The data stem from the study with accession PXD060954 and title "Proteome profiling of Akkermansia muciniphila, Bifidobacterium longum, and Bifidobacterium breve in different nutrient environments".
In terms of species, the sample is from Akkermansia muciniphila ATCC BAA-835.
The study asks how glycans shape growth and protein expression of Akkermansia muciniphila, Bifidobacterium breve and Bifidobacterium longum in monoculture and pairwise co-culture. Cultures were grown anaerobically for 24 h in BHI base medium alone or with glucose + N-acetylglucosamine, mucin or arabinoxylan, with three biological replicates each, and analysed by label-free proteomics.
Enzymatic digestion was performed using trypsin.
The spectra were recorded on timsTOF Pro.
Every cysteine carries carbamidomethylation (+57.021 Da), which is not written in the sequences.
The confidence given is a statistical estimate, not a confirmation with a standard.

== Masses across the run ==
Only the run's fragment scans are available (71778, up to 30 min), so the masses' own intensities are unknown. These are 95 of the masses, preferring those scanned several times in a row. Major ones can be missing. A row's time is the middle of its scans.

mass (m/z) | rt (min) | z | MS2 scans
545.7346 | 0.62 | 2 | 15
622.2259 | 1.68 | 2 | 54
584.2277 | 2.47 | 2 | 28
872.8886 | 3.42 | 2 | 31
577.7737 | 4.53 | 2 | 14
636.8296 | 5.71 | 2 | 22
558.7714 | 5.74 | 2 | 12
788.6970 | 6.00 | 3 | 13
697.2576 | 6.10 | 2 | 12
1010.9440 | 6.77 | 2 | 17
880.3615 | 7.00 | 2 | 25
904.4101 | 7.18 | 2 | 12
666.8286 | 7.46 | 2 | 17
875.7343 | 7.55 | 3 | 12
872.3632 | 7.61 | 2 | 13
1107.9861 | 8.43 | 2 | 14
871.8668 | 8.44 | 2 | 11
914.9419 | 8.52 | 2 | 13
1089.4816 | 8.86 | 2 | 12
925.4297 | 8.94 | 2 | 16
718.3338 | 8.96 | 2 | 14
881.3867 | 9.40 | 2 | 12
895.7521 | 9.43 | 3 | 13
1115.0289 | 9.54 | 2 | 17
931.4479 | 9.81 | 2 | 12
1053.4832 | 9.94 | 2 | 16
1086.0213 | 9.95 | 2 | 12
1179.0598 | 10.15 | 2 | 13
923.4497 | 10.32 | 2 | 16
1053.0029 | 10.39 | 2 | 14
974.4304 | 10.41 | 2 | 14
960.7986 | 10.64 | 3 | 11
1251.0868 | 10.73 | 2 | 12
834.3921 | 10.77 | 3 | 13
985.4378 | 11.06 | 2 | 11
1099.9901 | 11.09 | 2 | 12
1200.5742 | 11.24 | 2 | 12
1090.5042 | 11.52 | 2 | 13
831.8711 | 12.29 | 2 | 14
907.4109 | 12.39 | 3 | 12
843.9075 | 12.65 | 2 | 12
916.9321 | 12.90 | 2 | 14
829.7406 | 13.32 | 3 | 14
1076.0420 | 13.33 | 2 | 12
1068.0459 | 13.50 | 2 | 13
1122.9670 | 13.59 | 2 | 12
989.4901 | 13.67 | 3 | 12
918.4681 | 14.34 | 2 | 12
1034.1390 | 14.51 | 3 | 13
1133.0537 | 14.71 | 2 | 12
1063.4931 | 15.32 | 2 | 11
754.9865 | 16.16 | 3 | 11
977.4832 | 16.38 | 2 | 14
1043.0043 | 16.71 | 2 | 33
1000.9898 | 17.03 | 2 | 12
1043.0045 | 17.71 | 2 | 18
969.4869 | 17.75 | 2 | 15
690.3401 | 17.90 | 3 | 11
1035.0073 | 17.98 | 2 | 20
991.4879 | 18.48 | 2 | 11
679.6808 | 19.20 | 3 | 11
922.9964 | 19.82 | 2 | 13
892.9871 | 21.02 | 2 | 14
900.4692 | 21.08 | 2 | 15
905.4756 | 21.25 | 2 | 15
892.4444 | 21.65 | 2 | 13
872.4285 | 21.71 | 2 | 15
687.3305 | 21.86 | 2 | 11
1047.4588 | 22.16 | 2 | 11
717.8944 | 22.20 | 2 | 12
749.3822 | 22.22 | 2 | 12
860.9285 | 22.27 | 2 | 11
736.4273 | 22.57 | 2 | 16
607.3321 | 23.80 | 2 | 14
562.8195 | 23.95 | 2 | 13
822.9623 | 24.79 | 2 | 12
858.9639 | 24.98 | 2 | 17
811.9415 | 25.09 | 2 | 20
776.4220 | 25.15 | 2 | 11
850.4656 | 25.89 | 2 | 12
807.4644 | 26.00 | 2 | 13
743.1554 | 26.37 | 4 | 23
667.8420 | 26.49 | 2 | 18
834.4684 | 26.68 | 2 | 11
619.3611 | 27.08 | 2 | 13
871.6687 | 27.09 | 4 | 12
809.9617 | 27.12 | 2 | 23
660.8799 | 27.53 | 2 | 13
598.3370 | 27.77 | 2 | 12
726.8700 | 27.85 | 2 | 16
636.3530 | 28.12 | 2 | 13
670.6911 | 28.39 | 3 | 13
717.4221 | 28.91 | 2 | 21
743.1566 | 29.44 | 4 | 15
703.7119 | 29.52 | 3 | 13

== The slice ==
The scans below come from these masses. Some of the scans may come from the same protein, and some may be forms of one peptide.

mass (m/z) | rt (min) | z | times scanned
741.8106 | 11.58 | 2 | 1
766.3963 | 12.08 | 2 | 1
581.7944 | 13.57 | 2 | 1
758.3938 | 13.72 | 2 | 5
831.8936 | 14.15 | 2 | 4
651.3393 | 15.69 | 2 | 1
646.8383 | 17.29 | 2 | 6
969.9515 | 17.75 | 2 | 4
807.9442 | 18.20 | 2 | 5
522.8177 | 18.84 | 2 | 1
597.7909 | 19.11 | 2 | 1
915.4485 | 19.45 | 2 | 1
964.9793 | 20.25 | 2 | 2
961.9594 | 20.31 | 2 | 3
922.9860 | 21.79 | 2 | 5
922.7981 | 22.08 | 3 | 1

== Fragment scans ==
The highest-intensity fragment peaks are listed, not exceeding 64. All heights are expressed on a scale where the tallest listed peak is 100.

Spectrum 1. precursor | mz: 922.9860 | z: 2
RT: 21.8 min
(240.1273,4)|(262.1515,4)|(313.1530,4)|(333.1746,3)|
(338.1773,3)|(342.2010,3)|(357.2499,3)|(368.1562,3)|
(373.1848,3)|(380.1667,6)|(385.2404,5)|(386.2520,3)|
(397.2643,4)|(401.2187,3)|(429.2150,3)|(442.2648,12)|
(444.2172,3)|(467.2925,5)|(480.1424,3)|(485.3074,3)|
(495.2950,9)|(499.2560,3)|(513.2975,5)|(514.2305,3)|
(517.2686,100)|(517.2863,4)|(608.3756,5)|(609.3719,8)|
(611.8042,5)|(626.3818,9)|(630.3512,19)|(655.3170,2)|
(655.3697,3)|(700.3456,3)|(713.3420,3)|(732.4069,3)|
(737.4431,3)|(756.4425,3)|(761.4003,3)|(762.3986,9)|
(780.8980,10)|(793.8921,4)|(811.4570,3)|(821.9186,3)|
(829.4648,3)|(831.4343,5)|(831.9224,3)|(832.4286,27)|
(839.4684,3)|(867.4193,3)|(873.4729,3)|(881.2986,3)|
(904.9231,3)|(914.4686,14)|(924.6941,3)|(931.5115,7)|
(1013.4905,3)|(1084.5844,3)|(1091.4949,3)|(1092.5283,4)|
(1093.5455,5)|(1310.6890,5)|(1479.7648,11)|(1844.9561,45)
Ion assignments: {"517.27": "y5", "1844.96": "p", "832.43": "y8", "630.35": "y6", "914.47": "b9", "442.26": "b5", "626.38": "b7", "495.30": "b6-18", "931.51": "y9", "385.24": "b4", "1310.69": "b13-18", "608.38": "b7-18", "513.30": "b6", "262.15": "y2", "761.40": "y7", "499.26": "y5-18", "357.25": "a4", "821.92": "y16-18^2", "1084.58": "b11", "485.31": "a6"}
Plausible peptides: {"ALTVGALQCVAMIPGTSR": "99%"}
From: Undecaprenyl-diphosphatase (uppP, B2UN93)

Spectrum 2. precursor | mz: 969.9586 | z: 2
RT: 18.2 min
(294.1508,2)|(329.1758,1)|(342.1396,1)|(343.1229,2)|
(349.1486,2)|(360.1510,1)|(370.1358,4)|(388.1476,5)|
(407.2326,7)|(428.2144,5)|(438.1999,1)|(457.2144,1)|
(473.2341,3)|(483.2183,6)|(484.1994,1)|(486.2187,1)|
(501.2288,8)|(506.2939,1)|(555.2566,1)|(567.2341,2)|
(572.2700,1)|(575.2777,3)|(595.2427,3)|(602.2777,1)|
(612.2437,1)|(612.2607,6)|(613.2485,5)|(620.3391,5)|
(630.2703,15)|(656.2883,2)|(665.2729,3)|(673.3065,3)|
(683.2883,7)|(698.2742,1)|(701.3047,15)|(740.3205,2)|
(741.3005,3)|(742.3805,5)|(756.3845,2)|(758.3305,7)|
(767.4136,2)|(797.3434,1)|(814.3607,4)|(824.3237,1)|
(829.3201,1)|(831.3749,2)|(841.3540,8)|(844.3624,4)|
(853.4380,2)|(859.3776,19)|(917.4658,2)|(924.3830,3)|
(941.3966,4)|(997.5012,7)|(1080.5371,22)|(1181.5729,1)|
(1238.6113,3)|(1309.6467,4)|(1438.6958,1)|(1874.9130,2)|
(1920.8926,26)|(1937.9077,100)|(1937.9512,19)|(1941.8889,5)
Ion assignments: {"1080.54": "y9", "859.38": "b9", "630.27": "b6", "701.30": "b7", "841.35": "b9-18", "501.23": "b5", "683.29": "b7-18", "407.23": "y3", "758.33": "b8", "483.22": "b5-18", "612.26": "b6-18", "613.25": "b6-17", "388.15": "b4", "620.34": "y5", "1309.65": "y12", "370.14": "b4-18", "1238.61": "y11", "473.23": "a5", "741.30": "b8-17", "294.15": "y2", "349.15": "SFN internal", "740.32": "b8-18", "767.41": "y6", "1438.70": "y13", "602.28": "a6", "360.15": "a4", "1181.57": "y10", "484.20": "b5-17", "506.29": "y4"}
Plausible peptides: {"GDNTLEAGTPESFNVLM(+15.99)K": "99%"}
From: DNA-directed RNA polymerase subunit beta (rpoB, B2UQY2)

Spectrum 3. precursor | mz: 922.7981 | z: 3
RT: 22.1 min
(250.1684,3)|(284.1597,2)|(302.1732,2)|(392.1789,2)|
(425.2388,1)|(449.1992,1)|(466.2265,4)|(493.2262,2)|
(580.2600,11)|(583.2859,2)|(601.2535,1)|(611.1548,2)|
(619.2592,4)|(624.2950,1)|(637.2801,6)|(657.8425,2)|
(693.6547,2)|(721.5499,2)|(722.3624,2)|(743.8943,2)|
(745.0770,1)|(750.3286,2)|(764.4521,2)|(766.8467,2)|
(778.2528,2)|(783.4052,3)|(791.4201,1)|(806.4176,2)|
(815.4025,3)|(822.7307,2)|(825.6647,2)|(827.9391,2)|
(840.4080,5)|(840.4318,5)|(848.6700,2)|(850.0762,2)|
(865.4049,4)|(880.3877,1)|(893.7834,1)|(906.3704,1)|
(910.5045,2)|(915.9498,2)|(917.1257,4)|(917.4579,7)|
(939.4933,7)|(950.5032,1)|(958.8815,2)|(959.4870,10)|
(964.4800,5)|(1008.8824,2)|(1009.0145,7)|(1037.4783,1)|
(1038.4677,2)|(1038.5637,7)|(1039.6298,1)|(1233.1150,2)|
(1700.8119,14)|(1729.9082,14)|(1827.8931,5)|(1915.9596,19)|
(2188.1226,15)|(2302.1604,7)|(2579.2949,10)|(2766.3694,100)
Ion assignments: {"2766.37": "p", "1915.96": "y17", "1729.91": "y15", "580.26": "b5", "917.46": "p-17^3 iso1", "1009.01": "y18^2", "939.49": "y8", "1038.56": "y9", "2302.16": "y21", "637.28": "b6", "1827.89": "b17", "840.43": "y7", "917.13": "p-17^3", "783.41": "y6", "392.18": "LYD internal", "1233.12": "y22^2", "284.16": "b3-18", "493.23": "TLYD internal", "302.17": "b3", "766.85": "b14^2", "449.20": "LYDG internal", "893.78": "y24^3", "1037.48": "b10"}
Plausible peptides: {"STLYDGLTGEPFHNPVVVGQTYMLK": "99%"}
From: DNA-directed RNA polymerase subunit beta (rpoB, B2UQY2)

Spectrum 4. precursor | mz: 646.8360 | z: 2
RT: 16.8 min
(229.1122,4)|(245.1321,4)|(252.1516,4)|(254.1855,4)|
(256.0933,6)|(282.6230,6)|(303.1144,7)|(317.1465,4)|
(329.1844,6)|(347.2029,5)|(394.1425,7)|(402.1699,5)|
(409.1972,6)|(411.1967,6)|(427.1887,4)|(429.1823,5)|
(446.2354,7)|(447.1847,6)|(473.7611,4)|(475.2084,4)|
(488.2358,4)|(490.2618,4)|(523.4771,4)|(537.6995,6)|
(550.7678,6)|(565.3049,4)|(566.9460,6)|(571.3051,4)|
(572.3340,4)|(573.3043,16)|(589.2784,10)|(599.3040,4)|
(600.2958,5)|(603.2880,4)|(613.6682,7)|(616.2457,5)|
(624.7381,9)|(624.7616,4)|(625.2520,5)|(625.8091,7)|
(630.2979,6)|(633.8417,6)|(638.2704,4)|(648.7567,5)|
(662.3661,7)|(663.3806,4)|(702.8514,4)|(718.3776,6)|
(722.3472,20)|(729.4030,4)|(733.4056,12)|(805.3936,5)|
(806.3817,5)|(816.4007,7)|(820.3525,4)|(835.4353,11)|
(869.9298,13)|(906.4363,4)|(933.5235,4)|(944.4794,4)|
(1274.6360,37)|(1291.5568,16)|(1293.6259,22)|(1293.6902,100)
Ion assignments: {"573.30": "y11^2", "733.41": "y7", "662.37": "y6", "447.18": "b4", "429.18": "b4-18", "933.52": "y9", "245.13": "b2"}
Plausible peptides: {"FPDSIATAETLK": "90%"}
From: Oligopeptide transporter, OPT superfamily (Amuc_1222, B2URG2)

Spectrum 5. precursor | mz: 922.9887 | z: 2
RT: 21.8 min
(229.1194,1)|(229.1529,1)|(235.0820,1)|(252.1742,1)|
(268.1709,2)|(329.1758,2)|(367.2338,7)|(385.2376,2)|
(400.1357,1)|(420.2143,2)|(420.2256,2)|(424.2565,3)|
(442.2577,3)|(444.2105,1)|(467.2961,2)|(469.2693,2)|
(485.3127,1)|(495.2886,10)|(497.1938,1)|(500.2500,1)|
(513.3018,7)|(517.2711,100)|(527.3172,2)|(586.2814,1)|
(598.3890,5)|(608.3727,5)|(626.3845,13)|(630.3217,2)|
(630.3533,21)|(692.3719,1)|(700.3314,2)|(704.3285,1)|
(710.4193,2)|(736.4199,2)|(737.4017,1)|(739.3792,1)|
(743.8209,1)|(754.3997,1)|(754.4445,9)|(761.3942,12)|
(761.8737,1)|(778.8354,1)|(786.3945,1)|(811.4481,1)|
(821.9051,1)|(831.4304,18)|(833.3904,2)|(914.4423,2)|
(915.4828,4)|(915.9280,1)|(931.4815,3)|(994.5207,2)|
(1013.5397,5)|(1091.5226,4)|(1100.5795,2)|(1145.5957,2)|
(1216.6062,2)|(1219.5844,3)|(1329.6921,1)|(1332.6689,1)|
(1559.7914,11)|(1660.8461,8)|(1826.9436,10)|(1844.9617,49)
The same precursor as scan 1 and at about the same time. Shared peaks include that scan's b4, b5, b6, b7, y5, y6 and y7.
Ion assignments: {"517.27": "y5", "1844.96": "p", "630.35": "y6", "626.38": "b7", "761.39": "y7", "1559.79": "y15", "495.29": "b6-18", "754.44": "b8", "1660.85": "y16", "367.23": "b4-18", "513.30": "b6", "598.39": "a7", "1013.54": "b10", "608.37": "b7-18", "1091.52": "y10", "424.26": "b5-18", "442.26": "b5", "1219.58": "y11", "385.24": "b4", "420.21": "y4", "1332.67": "y12", "500.25": "y5-17"}
Plausible peptides: {"ALTVGALQCVAMIPGTSR": "99%"}
From: Undecaprenyl-diphosphatase (uppP, B2UN93)

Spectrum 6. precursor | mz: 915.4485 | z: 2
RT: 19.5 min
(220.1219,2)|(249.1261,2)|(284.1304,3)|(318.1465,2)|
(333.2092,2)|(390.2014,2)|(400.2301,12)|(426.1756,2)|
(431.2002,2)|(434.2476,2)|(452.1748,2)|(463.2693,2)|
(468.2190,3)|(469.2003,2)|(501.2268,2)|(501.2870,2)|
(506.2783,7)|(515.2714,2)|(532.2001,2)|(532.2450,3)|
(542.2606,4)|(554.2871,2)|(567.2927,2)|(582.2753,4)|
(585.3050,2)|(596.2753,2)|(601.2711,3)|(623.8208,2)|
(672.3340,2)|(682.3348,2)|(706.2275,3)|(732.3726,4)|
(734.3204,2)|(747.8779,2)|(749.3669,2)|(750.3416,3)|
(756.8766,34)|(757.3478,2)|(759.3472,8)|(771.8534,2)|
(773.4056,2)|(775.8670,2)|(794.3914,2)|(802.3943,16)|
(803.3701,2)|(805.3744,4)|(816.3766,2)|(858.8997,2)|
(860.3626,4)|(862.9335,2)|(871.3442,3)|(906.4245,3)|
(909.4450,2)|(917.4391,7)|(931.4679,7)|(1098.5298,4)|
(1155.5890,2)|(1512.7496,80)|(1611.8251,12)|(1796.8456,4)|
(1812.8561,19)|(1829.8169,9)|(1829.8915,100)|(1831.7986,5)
Ion assignments: {"1829.89": "p", "1512.75": "y15", "756.88": "y15^2", "1611.83": "y16", "400.23": "y4", "931.47": "y9", "732.37": "y7", "1098.53": "b11", "601.27": "b6", "585.31": "y6", "469.20": "PDANA internal", "862.93": "y17-18^2", "318.15": "b3", "747.88": "y15-18^2"}
Plausible peptides: {"SMVPDANALQAFNAPGAR": "90%"}
From: Oligopeptide transporter, OPT superfamily (Amuc_1222, B2URG2)

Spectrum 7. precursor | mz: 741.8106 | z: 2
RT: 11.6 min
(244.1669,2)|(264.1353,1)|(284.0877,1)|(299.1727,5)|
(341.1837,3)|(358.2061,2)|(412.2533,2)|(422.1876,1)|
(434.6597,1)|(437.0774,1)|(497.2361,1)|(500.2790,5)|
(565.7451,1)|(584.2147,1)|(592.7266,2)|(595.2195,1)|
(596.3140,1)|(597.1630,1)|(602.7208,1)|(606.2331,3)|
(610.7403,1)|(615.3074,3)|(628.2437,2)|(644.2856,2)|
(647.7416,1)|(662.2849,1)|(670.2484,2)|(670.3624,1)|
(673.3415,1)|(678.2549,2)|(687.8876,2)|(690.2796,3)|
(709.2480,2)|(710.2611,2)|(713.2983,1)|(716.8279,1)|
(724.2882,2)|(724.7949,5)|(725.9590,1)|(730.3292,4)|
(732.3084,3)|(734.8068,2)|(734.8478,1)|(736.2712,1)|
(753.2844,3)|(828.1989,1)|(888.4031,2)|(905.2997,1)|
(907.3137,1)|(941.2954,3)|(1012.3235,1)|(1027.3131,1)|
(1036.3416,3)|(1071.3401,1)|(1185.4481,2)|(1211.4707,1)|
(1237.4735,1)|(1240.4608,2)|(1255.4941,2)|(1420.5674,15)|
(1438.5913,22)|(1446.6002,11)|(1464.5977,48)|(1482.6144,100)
Ion assignments: nothing assigned
Plausible peptides: none found

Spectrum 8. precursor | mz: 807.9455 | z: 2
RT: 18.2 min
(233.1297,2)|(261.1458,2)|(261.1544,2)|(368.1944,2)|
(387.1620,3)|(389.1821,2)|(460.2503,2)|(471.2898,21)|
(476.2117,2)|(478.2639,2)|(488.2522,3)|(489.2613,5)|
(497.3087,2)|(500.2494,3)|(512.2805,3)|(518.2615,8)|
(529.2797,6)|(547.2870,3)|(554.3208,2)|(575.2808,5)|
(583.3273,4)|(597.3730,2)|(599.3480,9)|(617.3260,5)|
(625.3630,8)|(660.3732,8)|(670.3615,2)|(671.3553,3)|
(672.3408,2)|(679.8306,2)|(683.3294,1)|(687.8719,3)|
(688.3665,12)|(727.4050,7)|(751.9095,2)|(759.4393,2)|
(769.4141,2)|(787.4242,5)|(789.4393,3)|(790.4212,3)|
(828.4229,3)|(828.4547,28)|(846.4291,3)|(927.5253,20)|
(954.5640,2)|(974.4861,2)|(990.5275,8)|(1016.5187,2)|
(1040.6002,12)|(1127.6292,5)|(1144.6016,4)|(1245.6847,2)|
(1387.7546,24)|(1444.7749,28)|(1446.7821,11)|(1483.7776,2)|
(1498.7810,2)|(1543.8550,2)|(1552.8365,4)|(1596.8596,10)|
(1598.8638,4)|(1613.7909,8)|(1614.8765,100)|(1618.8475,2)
Ion assignments: {"1614.88": "p", "828.45": "y8", "1444.77": "y14", "1387.75": "y13", "471.29": "y5", "927.53": "y9", "688.37": "b7", "1040.60": "y10", "599.35": "y6", "660.37": "a7", "727.41": "y7", "575.28": "b6", "787.42": "b8", "1127.63": "y11", "1144.60": "b11", "547.29": "a6", "488.25": "b5", "460.25": "a5", "261.15": "y3", "759.44": "a8", "1543.86": "y15", "769.41": "b8-18", "670.36": "b7-18"}
Plausible peptides: {"AVGPYSLVTQQPLGGK": "99%"}
From: DNA-directed RNA polymerase subunit beta (rpoB, B2UQY2)

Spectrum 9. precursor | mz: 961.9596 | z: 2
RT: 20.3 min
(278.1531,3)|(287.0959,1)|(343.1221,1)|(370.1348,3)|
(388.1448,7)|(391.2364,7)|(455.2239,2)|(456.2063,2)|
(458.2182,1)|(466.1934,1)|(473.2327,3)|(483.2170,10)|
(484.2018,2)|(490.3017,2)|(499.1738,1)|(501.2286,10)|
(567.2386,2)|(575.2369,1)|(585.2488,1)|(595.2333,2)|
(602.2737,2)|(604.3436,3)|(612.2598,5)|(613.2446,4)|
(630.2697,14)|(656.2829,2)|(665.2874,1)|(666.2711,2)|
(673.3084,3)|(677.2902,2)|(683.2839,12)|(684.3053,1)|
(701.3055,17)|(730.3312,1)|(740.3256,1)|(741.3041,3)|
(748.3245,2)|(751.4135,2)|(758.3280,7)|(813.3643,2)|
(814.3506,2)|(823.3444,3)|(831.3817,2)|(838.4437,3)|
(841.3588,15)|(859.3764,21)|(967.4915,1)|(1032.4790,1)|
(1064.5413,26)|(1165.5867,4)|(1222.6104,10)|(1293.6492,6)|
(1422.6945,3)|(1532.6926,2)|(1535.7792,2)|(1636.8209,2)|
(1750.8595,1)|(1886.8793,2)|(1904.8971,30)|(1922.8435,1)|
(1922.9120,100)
Against scan 2, this peptide measures about 16.00 Da lighter. Recurring here: that scan's b4, b5, b6, b7, b8 and b9. Shifted by that mass: that scan's y2 to 278.15, y3 to 391.24, y4 to 490.30, y5 to 604.34, y6 to 751.41.
Ion assignments: {"1922.91": "p", "1064.54": "y9", "859.38": "b9", "701.31": "b7", "841.36": "b9-18", "630.27": "b6", "1222.61": "y11", "483.22": "b5-18", "501.23": "b5", "758.33": "b8", "388.14": "b4", "391.24": "y3", "1293.65": "y12", "612.26": "b6-18", "613.24": "b6-17", "1165.59": "y10", "673.31": "a7", "604.34": "y5", "473.23": "a5", "370.13": "b4-18", "741.30": "b8-17", "838.44": "y7", "1422.69": "y13", "278.15": "y2", "831.38": "a9", "484.20": "b5-17", "751.41": "y6", "1535.78": "y14", "490.30": "y4", "1636.82": "y15", "602.27": "a6", "1532.69": "b15", "1750.86": "y16", "967.49": "y8", "730.33": "a8", "287.10": "b3", "740.33": "b8-18"}
Plausible peptides: {"GDNTLEAGTPESFNVLMK": "99%"}
From: DNA-directed RNA polymerase subunit beta (rpoB, B2UQY2)

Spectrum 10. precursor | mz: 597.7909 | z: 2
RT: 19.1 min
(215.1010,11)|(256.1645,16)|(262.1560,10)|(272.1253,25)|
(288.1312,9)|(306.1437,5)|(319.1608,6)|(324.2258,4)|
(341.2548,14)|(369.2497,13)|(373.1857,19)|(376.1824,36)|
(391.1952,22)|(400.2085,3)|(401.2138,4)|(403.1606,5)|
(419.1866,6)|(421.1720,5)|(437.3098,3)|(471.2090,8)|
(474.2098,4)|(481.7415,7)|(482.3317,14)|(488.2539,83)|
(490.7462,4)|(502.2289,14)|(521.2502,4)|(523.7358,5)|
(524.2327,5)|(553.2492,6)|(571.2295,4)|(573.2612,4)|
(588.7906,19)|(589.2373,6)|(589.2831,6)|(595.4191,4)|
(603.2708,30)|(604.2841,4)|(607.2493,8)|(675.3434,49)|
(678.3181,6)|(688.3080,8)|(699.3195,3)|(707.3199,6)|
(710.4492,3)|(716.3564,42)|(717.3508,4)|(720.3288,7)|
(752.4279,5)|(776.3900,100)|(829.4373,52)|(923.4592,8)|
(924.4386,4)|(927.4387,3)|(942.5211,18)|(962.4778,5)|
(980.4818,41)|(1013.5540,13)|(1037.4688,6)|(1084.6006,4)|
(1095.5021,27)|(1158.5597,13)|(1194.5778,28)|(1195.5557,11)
Ion assignments: {"776.39": "y7", "675.34": "y6", "980.48": "y9", "376.18": "y4", "1194.58": "p", "1095.50": "y10", "272.13": "b3", "391.20": "a4", "588.79": "p-18^2", "502.23": "b5-18", "215.10": "b2", "288.13": "TW internal", "688.31": "b6-18", "923.46": "y8", "481.74": "y9-18^2", "319.16": "y3", "589.28": "p-17^2", "419.19": "b4", "421.17": "DGFT internal", "962.48": "y9-18", "306.14": "GFT internal", "401.21": "TWI internal", "490.75": "y9^2"}
Plausible peptides: {"VDGFTWIGDGK": "99%"}
From: DNA-directed RNA polymerase subunit beta (rpoB, B2UQY2)

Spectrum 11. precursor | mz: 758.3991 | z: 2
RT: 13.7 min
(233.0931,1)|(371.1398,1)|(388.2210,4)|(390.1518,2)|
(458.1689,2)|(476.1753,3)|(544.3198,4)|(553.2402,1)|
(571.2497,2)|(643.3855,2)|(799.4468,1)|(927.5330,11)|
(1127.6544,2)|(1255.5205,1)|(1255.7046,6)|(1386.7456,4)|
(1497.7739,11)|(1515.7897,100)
Ion assignments: {"1515.79": "p", "927.53": "y9", "1255.70": "y12", "388.22": "y4", "544.32": "y5", "1386.75": "y13", "476.18": "b4", "458.17": "b4-18", "571.25": "b5-18", "1127.65": "y11", "643.39": "y6", "233.09": "a2", "371.14": "b3-18"}
Plausible peptides: {"EMQSLGLNVRPGSK": "99%"}
From: DNA-directed RNA polymerase subunit beta (rpoB, B2UQY2)

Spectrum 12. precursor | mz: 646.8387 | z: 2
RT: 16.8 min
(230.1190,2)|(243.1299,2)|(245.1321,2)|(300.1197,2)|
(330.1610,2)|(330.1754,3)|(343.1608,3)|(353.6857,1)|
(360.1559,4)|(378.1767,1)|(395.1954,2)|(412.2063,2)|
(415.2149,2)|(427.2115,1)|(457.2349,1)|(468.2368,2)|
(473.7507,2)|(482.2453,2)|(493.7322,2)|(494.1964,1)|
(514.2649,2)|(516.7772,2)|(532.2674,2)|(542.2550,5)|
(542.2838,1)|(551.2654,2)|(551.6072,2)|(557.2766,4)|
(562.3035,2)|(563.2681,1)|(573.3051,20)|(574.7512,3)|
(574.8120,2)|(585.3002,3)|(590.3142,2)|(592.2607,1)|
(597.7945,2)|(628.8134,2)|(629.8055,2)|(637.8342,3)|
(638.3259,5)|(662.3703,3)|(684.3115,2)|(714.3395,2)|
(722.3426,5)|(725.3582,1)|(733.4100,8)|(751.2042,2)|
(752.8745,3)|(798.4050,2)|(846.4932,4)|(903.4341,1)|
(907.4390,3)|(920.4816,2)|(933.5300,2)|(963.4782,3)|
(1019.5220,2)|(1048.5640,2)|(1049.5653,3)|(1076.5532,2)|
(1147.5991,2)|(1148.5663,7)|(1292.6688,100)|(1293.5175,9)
Same precursor as scan 4 and at about the same time. Shared peaks include scan 4's b2, y6, y7, y9 and y11^2.
Ion assignments: {"1292.67": "p", "573.31": "y11^2", "733.41": "y7", "638.33": "p-17^2", "542.26": "b5-18", "846.49": "y8", "360.16": "b3", "662.37": "y6", "637.83": "p-18^2", "933.53": "y9", "714.34": "b7-18", "1048.56": "y10", "245.13": "b2", "300.12": "PDS internal"}
Plausible peptides: {"FPDSIATAETLK": "99%"}
From: Oligopeptide transporter, OPT superfamily (Amuc_1222, B2URG2)

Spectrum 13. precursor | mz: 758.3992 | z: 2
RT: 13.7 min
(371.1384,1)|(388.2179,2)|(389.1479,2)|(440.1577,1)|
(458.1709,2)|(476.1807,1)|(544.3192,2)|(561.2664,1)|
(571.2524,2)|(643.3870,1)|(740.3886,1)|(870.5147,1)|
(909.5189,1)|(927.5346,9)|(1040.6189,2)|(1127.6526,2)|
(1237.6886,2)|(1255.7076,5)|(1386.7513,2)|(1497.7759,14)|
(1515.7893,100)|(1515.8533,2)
Same precursor as scan 11 and at about the same time. Shared peaks include that scan's b4, y4, y5, y6, y9, y11, y12 and y13.
Ion assignments: {"1515.79": "p", "927.53": "y9", "1255.71": "y12", "458.17": "b4-18", "1237.69": "y12-18", "1386.75": "y13", "1127.65": "y11", "388.22": "y4", "544.32": "y5", "1040.62": "y10", "571.25": "b5-18", "389.15": "b3", "476.18": "b4", "870.51": "y8", "371.14": "b3-18", "909.52": "y9-18", "643.39": "y6"}
Plausible peptides: {"EMQSLGLNVRPGSK": "99%"}
From: DNA-directed RNA polymerase subunit beta (rpoB, B2UQY2)

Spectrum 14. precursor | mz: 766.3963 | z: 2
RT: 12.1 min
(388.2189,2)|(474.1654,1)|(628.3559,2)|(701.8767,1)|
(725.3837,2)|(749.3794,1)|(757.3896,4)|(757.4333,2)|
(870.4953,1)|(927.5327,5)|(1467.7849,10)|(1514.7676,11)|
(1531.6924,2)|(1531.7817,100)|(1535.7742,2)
Ion assignments: {"1531.78": "p", "927.53": "y9", "757.39": "p-18^2", "628.36": "y12^2", "388.22": "y4", "757.43": "y7", "701.88": "y13^2", "474.17": "b4-18"}
Plausible peptides: {"EM(+15.99)QSLGLNVRPGSK": "90%"}
From: DNA-directed RNA polymerase subunit beta (rpoB, B2UQY2)

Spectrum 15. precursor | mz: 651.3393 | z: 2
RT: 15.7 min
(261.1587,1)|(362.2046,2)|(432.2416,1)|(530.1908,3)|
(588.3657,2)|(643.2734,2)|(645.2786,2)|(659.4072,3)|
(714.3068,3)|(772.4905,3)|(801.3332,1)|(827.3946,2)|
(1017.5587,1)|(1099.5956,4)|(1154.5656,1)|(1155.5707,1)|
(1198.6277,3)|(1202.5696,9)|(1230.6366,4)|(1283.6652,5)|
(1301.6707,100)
Ion assignments: nothing assigned
Plausible peptides: no peptide assigned

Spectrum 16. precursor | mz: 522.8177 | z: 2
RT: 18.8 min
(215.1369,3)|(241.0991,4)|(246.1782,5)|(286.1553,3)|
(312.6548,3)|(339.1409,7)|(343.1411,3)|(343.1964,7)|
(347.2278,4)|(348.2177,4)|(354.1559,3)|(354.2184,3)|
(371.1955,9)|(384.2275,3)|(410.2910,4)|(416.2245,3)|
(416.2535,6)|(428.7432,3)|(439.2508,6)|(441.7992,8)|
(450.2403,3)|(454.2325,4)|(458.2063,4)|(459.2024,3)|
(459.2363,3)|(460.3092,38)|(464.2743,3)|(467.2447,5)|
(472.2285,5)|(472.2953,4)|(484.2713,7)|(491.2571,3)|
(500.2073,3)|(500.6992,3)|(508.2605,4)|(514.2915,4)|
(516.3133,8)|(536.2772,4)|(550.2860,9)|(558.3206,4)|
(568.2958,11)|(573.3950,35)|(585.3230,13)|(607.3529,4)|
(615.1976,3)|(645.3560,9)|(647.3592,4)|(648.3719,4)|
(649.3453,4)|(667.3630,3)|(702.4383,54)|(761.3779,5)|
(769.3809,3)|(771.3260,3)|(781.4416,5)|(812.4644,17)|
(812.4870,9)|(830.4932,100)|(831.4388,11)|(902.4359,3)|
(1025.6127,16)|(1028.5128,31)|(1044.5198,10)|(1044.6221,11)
Ion assignments: {"830.49": "y7", "702.44": "y6", "460.31": "y4", "573.40": "y5", "585.32": "b5", "568.30": "b5-17", "1044.62": "p", "812.49": "y7-18", "343.20": "b3", "484.27": "LQEL internal", "781.44": "b7-18", "246.18": "y2", "454.23": "b4-18", "347.23": "y3", "472.30": "y8^2", "215.14": "b2"}
Plausible peptides: {"TLQELLTVK": "99%"}
From: DNA-directed RNA polymerase subunit beta (rpoB, B2UQY2)

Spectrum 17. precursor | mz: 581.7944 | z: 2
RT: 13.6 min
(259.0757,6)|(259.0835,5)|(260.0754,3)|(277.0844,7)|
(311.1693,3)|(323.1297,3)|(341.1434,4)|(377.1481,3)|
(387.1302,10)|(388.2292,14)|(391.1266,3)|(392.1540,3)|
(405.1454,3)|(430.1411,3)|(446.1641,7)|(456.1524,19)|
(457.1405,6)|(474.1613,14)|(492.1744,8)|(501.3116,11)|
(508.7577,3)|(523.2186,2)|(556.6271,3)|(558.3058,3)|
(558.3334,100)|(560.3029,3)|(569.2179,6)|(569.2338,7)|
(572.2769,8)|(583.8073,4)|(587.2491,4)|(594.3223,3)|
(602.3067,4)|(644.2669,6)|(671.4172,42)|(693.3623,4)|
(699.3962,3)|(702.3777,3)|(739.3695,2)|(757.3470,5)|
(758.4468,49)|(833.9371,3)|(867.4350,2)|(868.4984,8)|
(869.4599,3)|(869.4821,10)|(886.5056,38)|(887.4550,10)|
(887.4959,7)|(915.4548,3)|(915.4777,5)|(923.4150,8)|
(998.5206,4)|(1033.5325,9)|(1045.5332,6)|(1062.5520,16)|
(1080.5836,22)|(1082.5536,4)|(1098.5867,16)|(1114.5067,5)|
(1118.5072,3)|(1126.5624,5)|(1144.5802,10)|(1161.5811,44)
Ion assignments: {"558.33": "y5", "758.45": "y7", "671.42": "y6", "886.51": "y8", "474.16": "b4-18", "388.23": "y3", "501.31": "y4", "869.48": "y8-17", "387.13": "b3-18", "1033.53": "y9", "492.17": "b4", "868.50": "y8-18", "277.08": "b2", "259.08": "b2-18", "644.27": "b6-18", "757.35": "b7-18", "587.25": "b5-18", "341.14": "b3-64", "405.15": "b3", "508.76": "y9-17^2", "377.15": "a3"}
Plausible peptides: {"EM(+15.99)QSLGLNVR": "99%"}
From: DNA-directed RNA polymerase subunit beta (rpoB, B2UQY2)

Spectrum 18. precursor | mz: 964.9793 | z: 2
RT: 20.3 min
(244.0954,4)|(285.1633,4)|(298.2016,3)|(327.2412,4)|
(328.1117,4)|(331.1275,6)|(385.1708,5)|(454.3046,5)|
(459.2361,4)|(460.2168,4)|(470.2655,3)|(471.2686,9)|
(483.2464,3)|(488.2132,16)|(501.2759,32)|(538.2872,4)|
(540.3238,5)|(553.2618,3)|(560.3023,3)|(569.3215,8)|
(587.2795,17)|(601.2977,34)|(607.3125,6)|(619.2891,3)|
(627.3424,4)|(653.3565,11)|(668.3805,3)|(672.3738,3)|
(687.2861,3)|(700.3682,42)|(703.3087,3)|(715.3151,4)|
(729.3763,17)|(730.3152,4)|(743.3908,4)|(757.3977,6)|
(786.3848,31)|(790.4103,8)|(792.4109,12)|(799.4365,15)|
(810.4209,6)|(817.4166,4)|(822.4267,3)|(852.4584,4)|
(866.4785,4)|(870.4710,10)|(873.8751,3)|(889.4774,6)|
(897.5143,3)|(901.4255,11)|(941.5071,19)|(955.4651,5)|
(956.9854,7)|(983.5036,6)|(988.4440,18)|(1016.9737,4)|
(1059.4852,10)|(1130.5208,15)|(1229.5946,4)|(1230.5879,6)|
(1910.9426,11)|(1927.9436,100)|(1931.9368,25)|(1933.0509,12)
Ion assignments: nothing assigned
Plausible peptides: no peptide assigned

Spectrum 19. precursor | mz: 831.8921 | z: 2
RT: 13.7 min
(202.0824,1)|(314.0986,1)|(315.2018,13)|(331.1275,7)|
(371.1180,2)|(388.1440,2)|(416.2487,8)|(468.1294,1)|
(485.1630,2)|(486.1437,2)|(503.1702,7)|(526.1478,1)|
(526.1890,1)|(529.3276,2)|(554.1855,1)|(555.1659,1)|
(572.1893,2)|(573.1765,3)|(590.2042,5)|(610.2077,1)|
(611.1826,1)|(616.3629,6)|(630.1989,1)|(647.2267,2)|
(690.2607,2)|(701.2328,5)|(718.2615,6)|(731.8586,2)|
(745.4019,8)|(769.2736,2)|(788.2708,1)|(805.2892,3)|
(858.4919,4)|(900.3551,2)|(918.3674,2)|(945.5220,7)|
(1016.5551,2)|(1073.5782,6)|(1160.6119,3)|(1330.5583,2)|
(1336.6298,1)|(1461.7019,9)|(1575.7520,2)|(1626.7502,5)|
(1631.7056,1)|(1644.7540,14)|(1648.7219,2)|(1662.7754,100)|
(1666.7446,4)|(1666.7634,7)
Ion assignments: {"1662.78": "p", "315.20": "y3", "1461.70": "y15", "745.40": "y7", "416.25": "y4", "331.13": "b3", "945.52": "y9", "503.17": "b5", "616.36": "y6", "718.26": "b8", "1073.58": "y11", "701.23": "b8-17", "590.20": "b6", "858.49": "y8", "805.29": "b9", "1160.61": "y12", "573.18": "b6-17", "529.33": "y5", "918.37": "b10", "486.14": "b5-17", "1016.56": "y10", "572.19": "b6-18", "388.14": "b4", "1575.75": "y16", "485.16": "b5-18", "647.23": "b7", "900.36": "b10-18", "371.12": "b4-17", "1330.56": "b14-18", "630.20": "b7-17", "202.08": "b2", "788.27": "b9-17", "314.10": "b3-17"}
Plausible peptides: {"SNEGDSGASIESLTPAK": "99%"}
From: Undecaprenyl-diphosphatase (uppP, B2UN93)

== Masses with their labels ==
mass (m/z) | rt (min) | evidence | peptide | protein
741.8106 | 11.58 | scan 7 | no label | -
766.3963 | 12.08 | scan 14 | EM(+15.99)QSLGLNVRPGSK | rpoB
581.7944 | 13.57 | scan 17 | EM(+15.99)QSLGLNVR | rpoB
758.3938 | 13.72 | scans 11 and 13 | EMQSLGLNVRPGSK | rpoB
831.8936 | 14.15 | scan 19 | SNEGDSGASIESLTPAK | uppP
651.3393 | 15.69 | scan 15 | no label | -
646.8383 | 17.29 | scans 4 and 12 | FPDSIATAETLK | Oligopeptide transporter, OPT superfamily (B2URG2)
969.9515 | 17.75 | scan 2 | GDNTLEAGTPESFNVLM(+15.99)K | rpoB
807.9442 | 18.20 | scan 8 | AVGPYSLVTQQPLGGK | rpoB
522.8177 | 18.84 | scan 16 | TLQELLTVK | rpoB
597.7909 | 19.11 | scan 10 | VDGFTWIGDGK | rpoB
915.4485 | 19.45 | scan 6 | SMVPDANALQAFNAPGAR | Oligopeptide transporter, OPT superfamily (B2URG2)
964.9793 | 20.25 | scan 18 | no label | -
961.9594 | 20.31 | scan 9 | GDNTLEAGTPESFNVLMK | rpoB
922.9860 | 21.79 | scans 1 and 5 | ALTVGALQCVAMIPGTSR | uppP
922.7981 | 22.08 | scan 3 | STLYDGLTGEPFHNPVVVGQTYMLK | rpoB

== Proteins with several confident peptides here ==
- Scans 1, 5 and 19: 2 peptides of Undecaprenyl-diphosphatase (uppP, B2UN93). These scans cover residues 139-173 of its 278 residues.
- Scans 2, 3, 8, 9, 10, 11, 13, 14, 16 and 17: 7 peptides of DNA-directed RNA polymerase subunit beta (rpoB, B2UQY2). These scans cover residues 1121-1131, 1139-1163, 1176-1191, 1215-1223 and 1240-1271 of its 1312 residues.
- Scans 4, 6 and 12: 2 peptides of Oligopeptide transporter, OPT superfamily (Amuc_1222, B2URG2). These scans cover residues 181-192 and 487-504 of its 622 residues.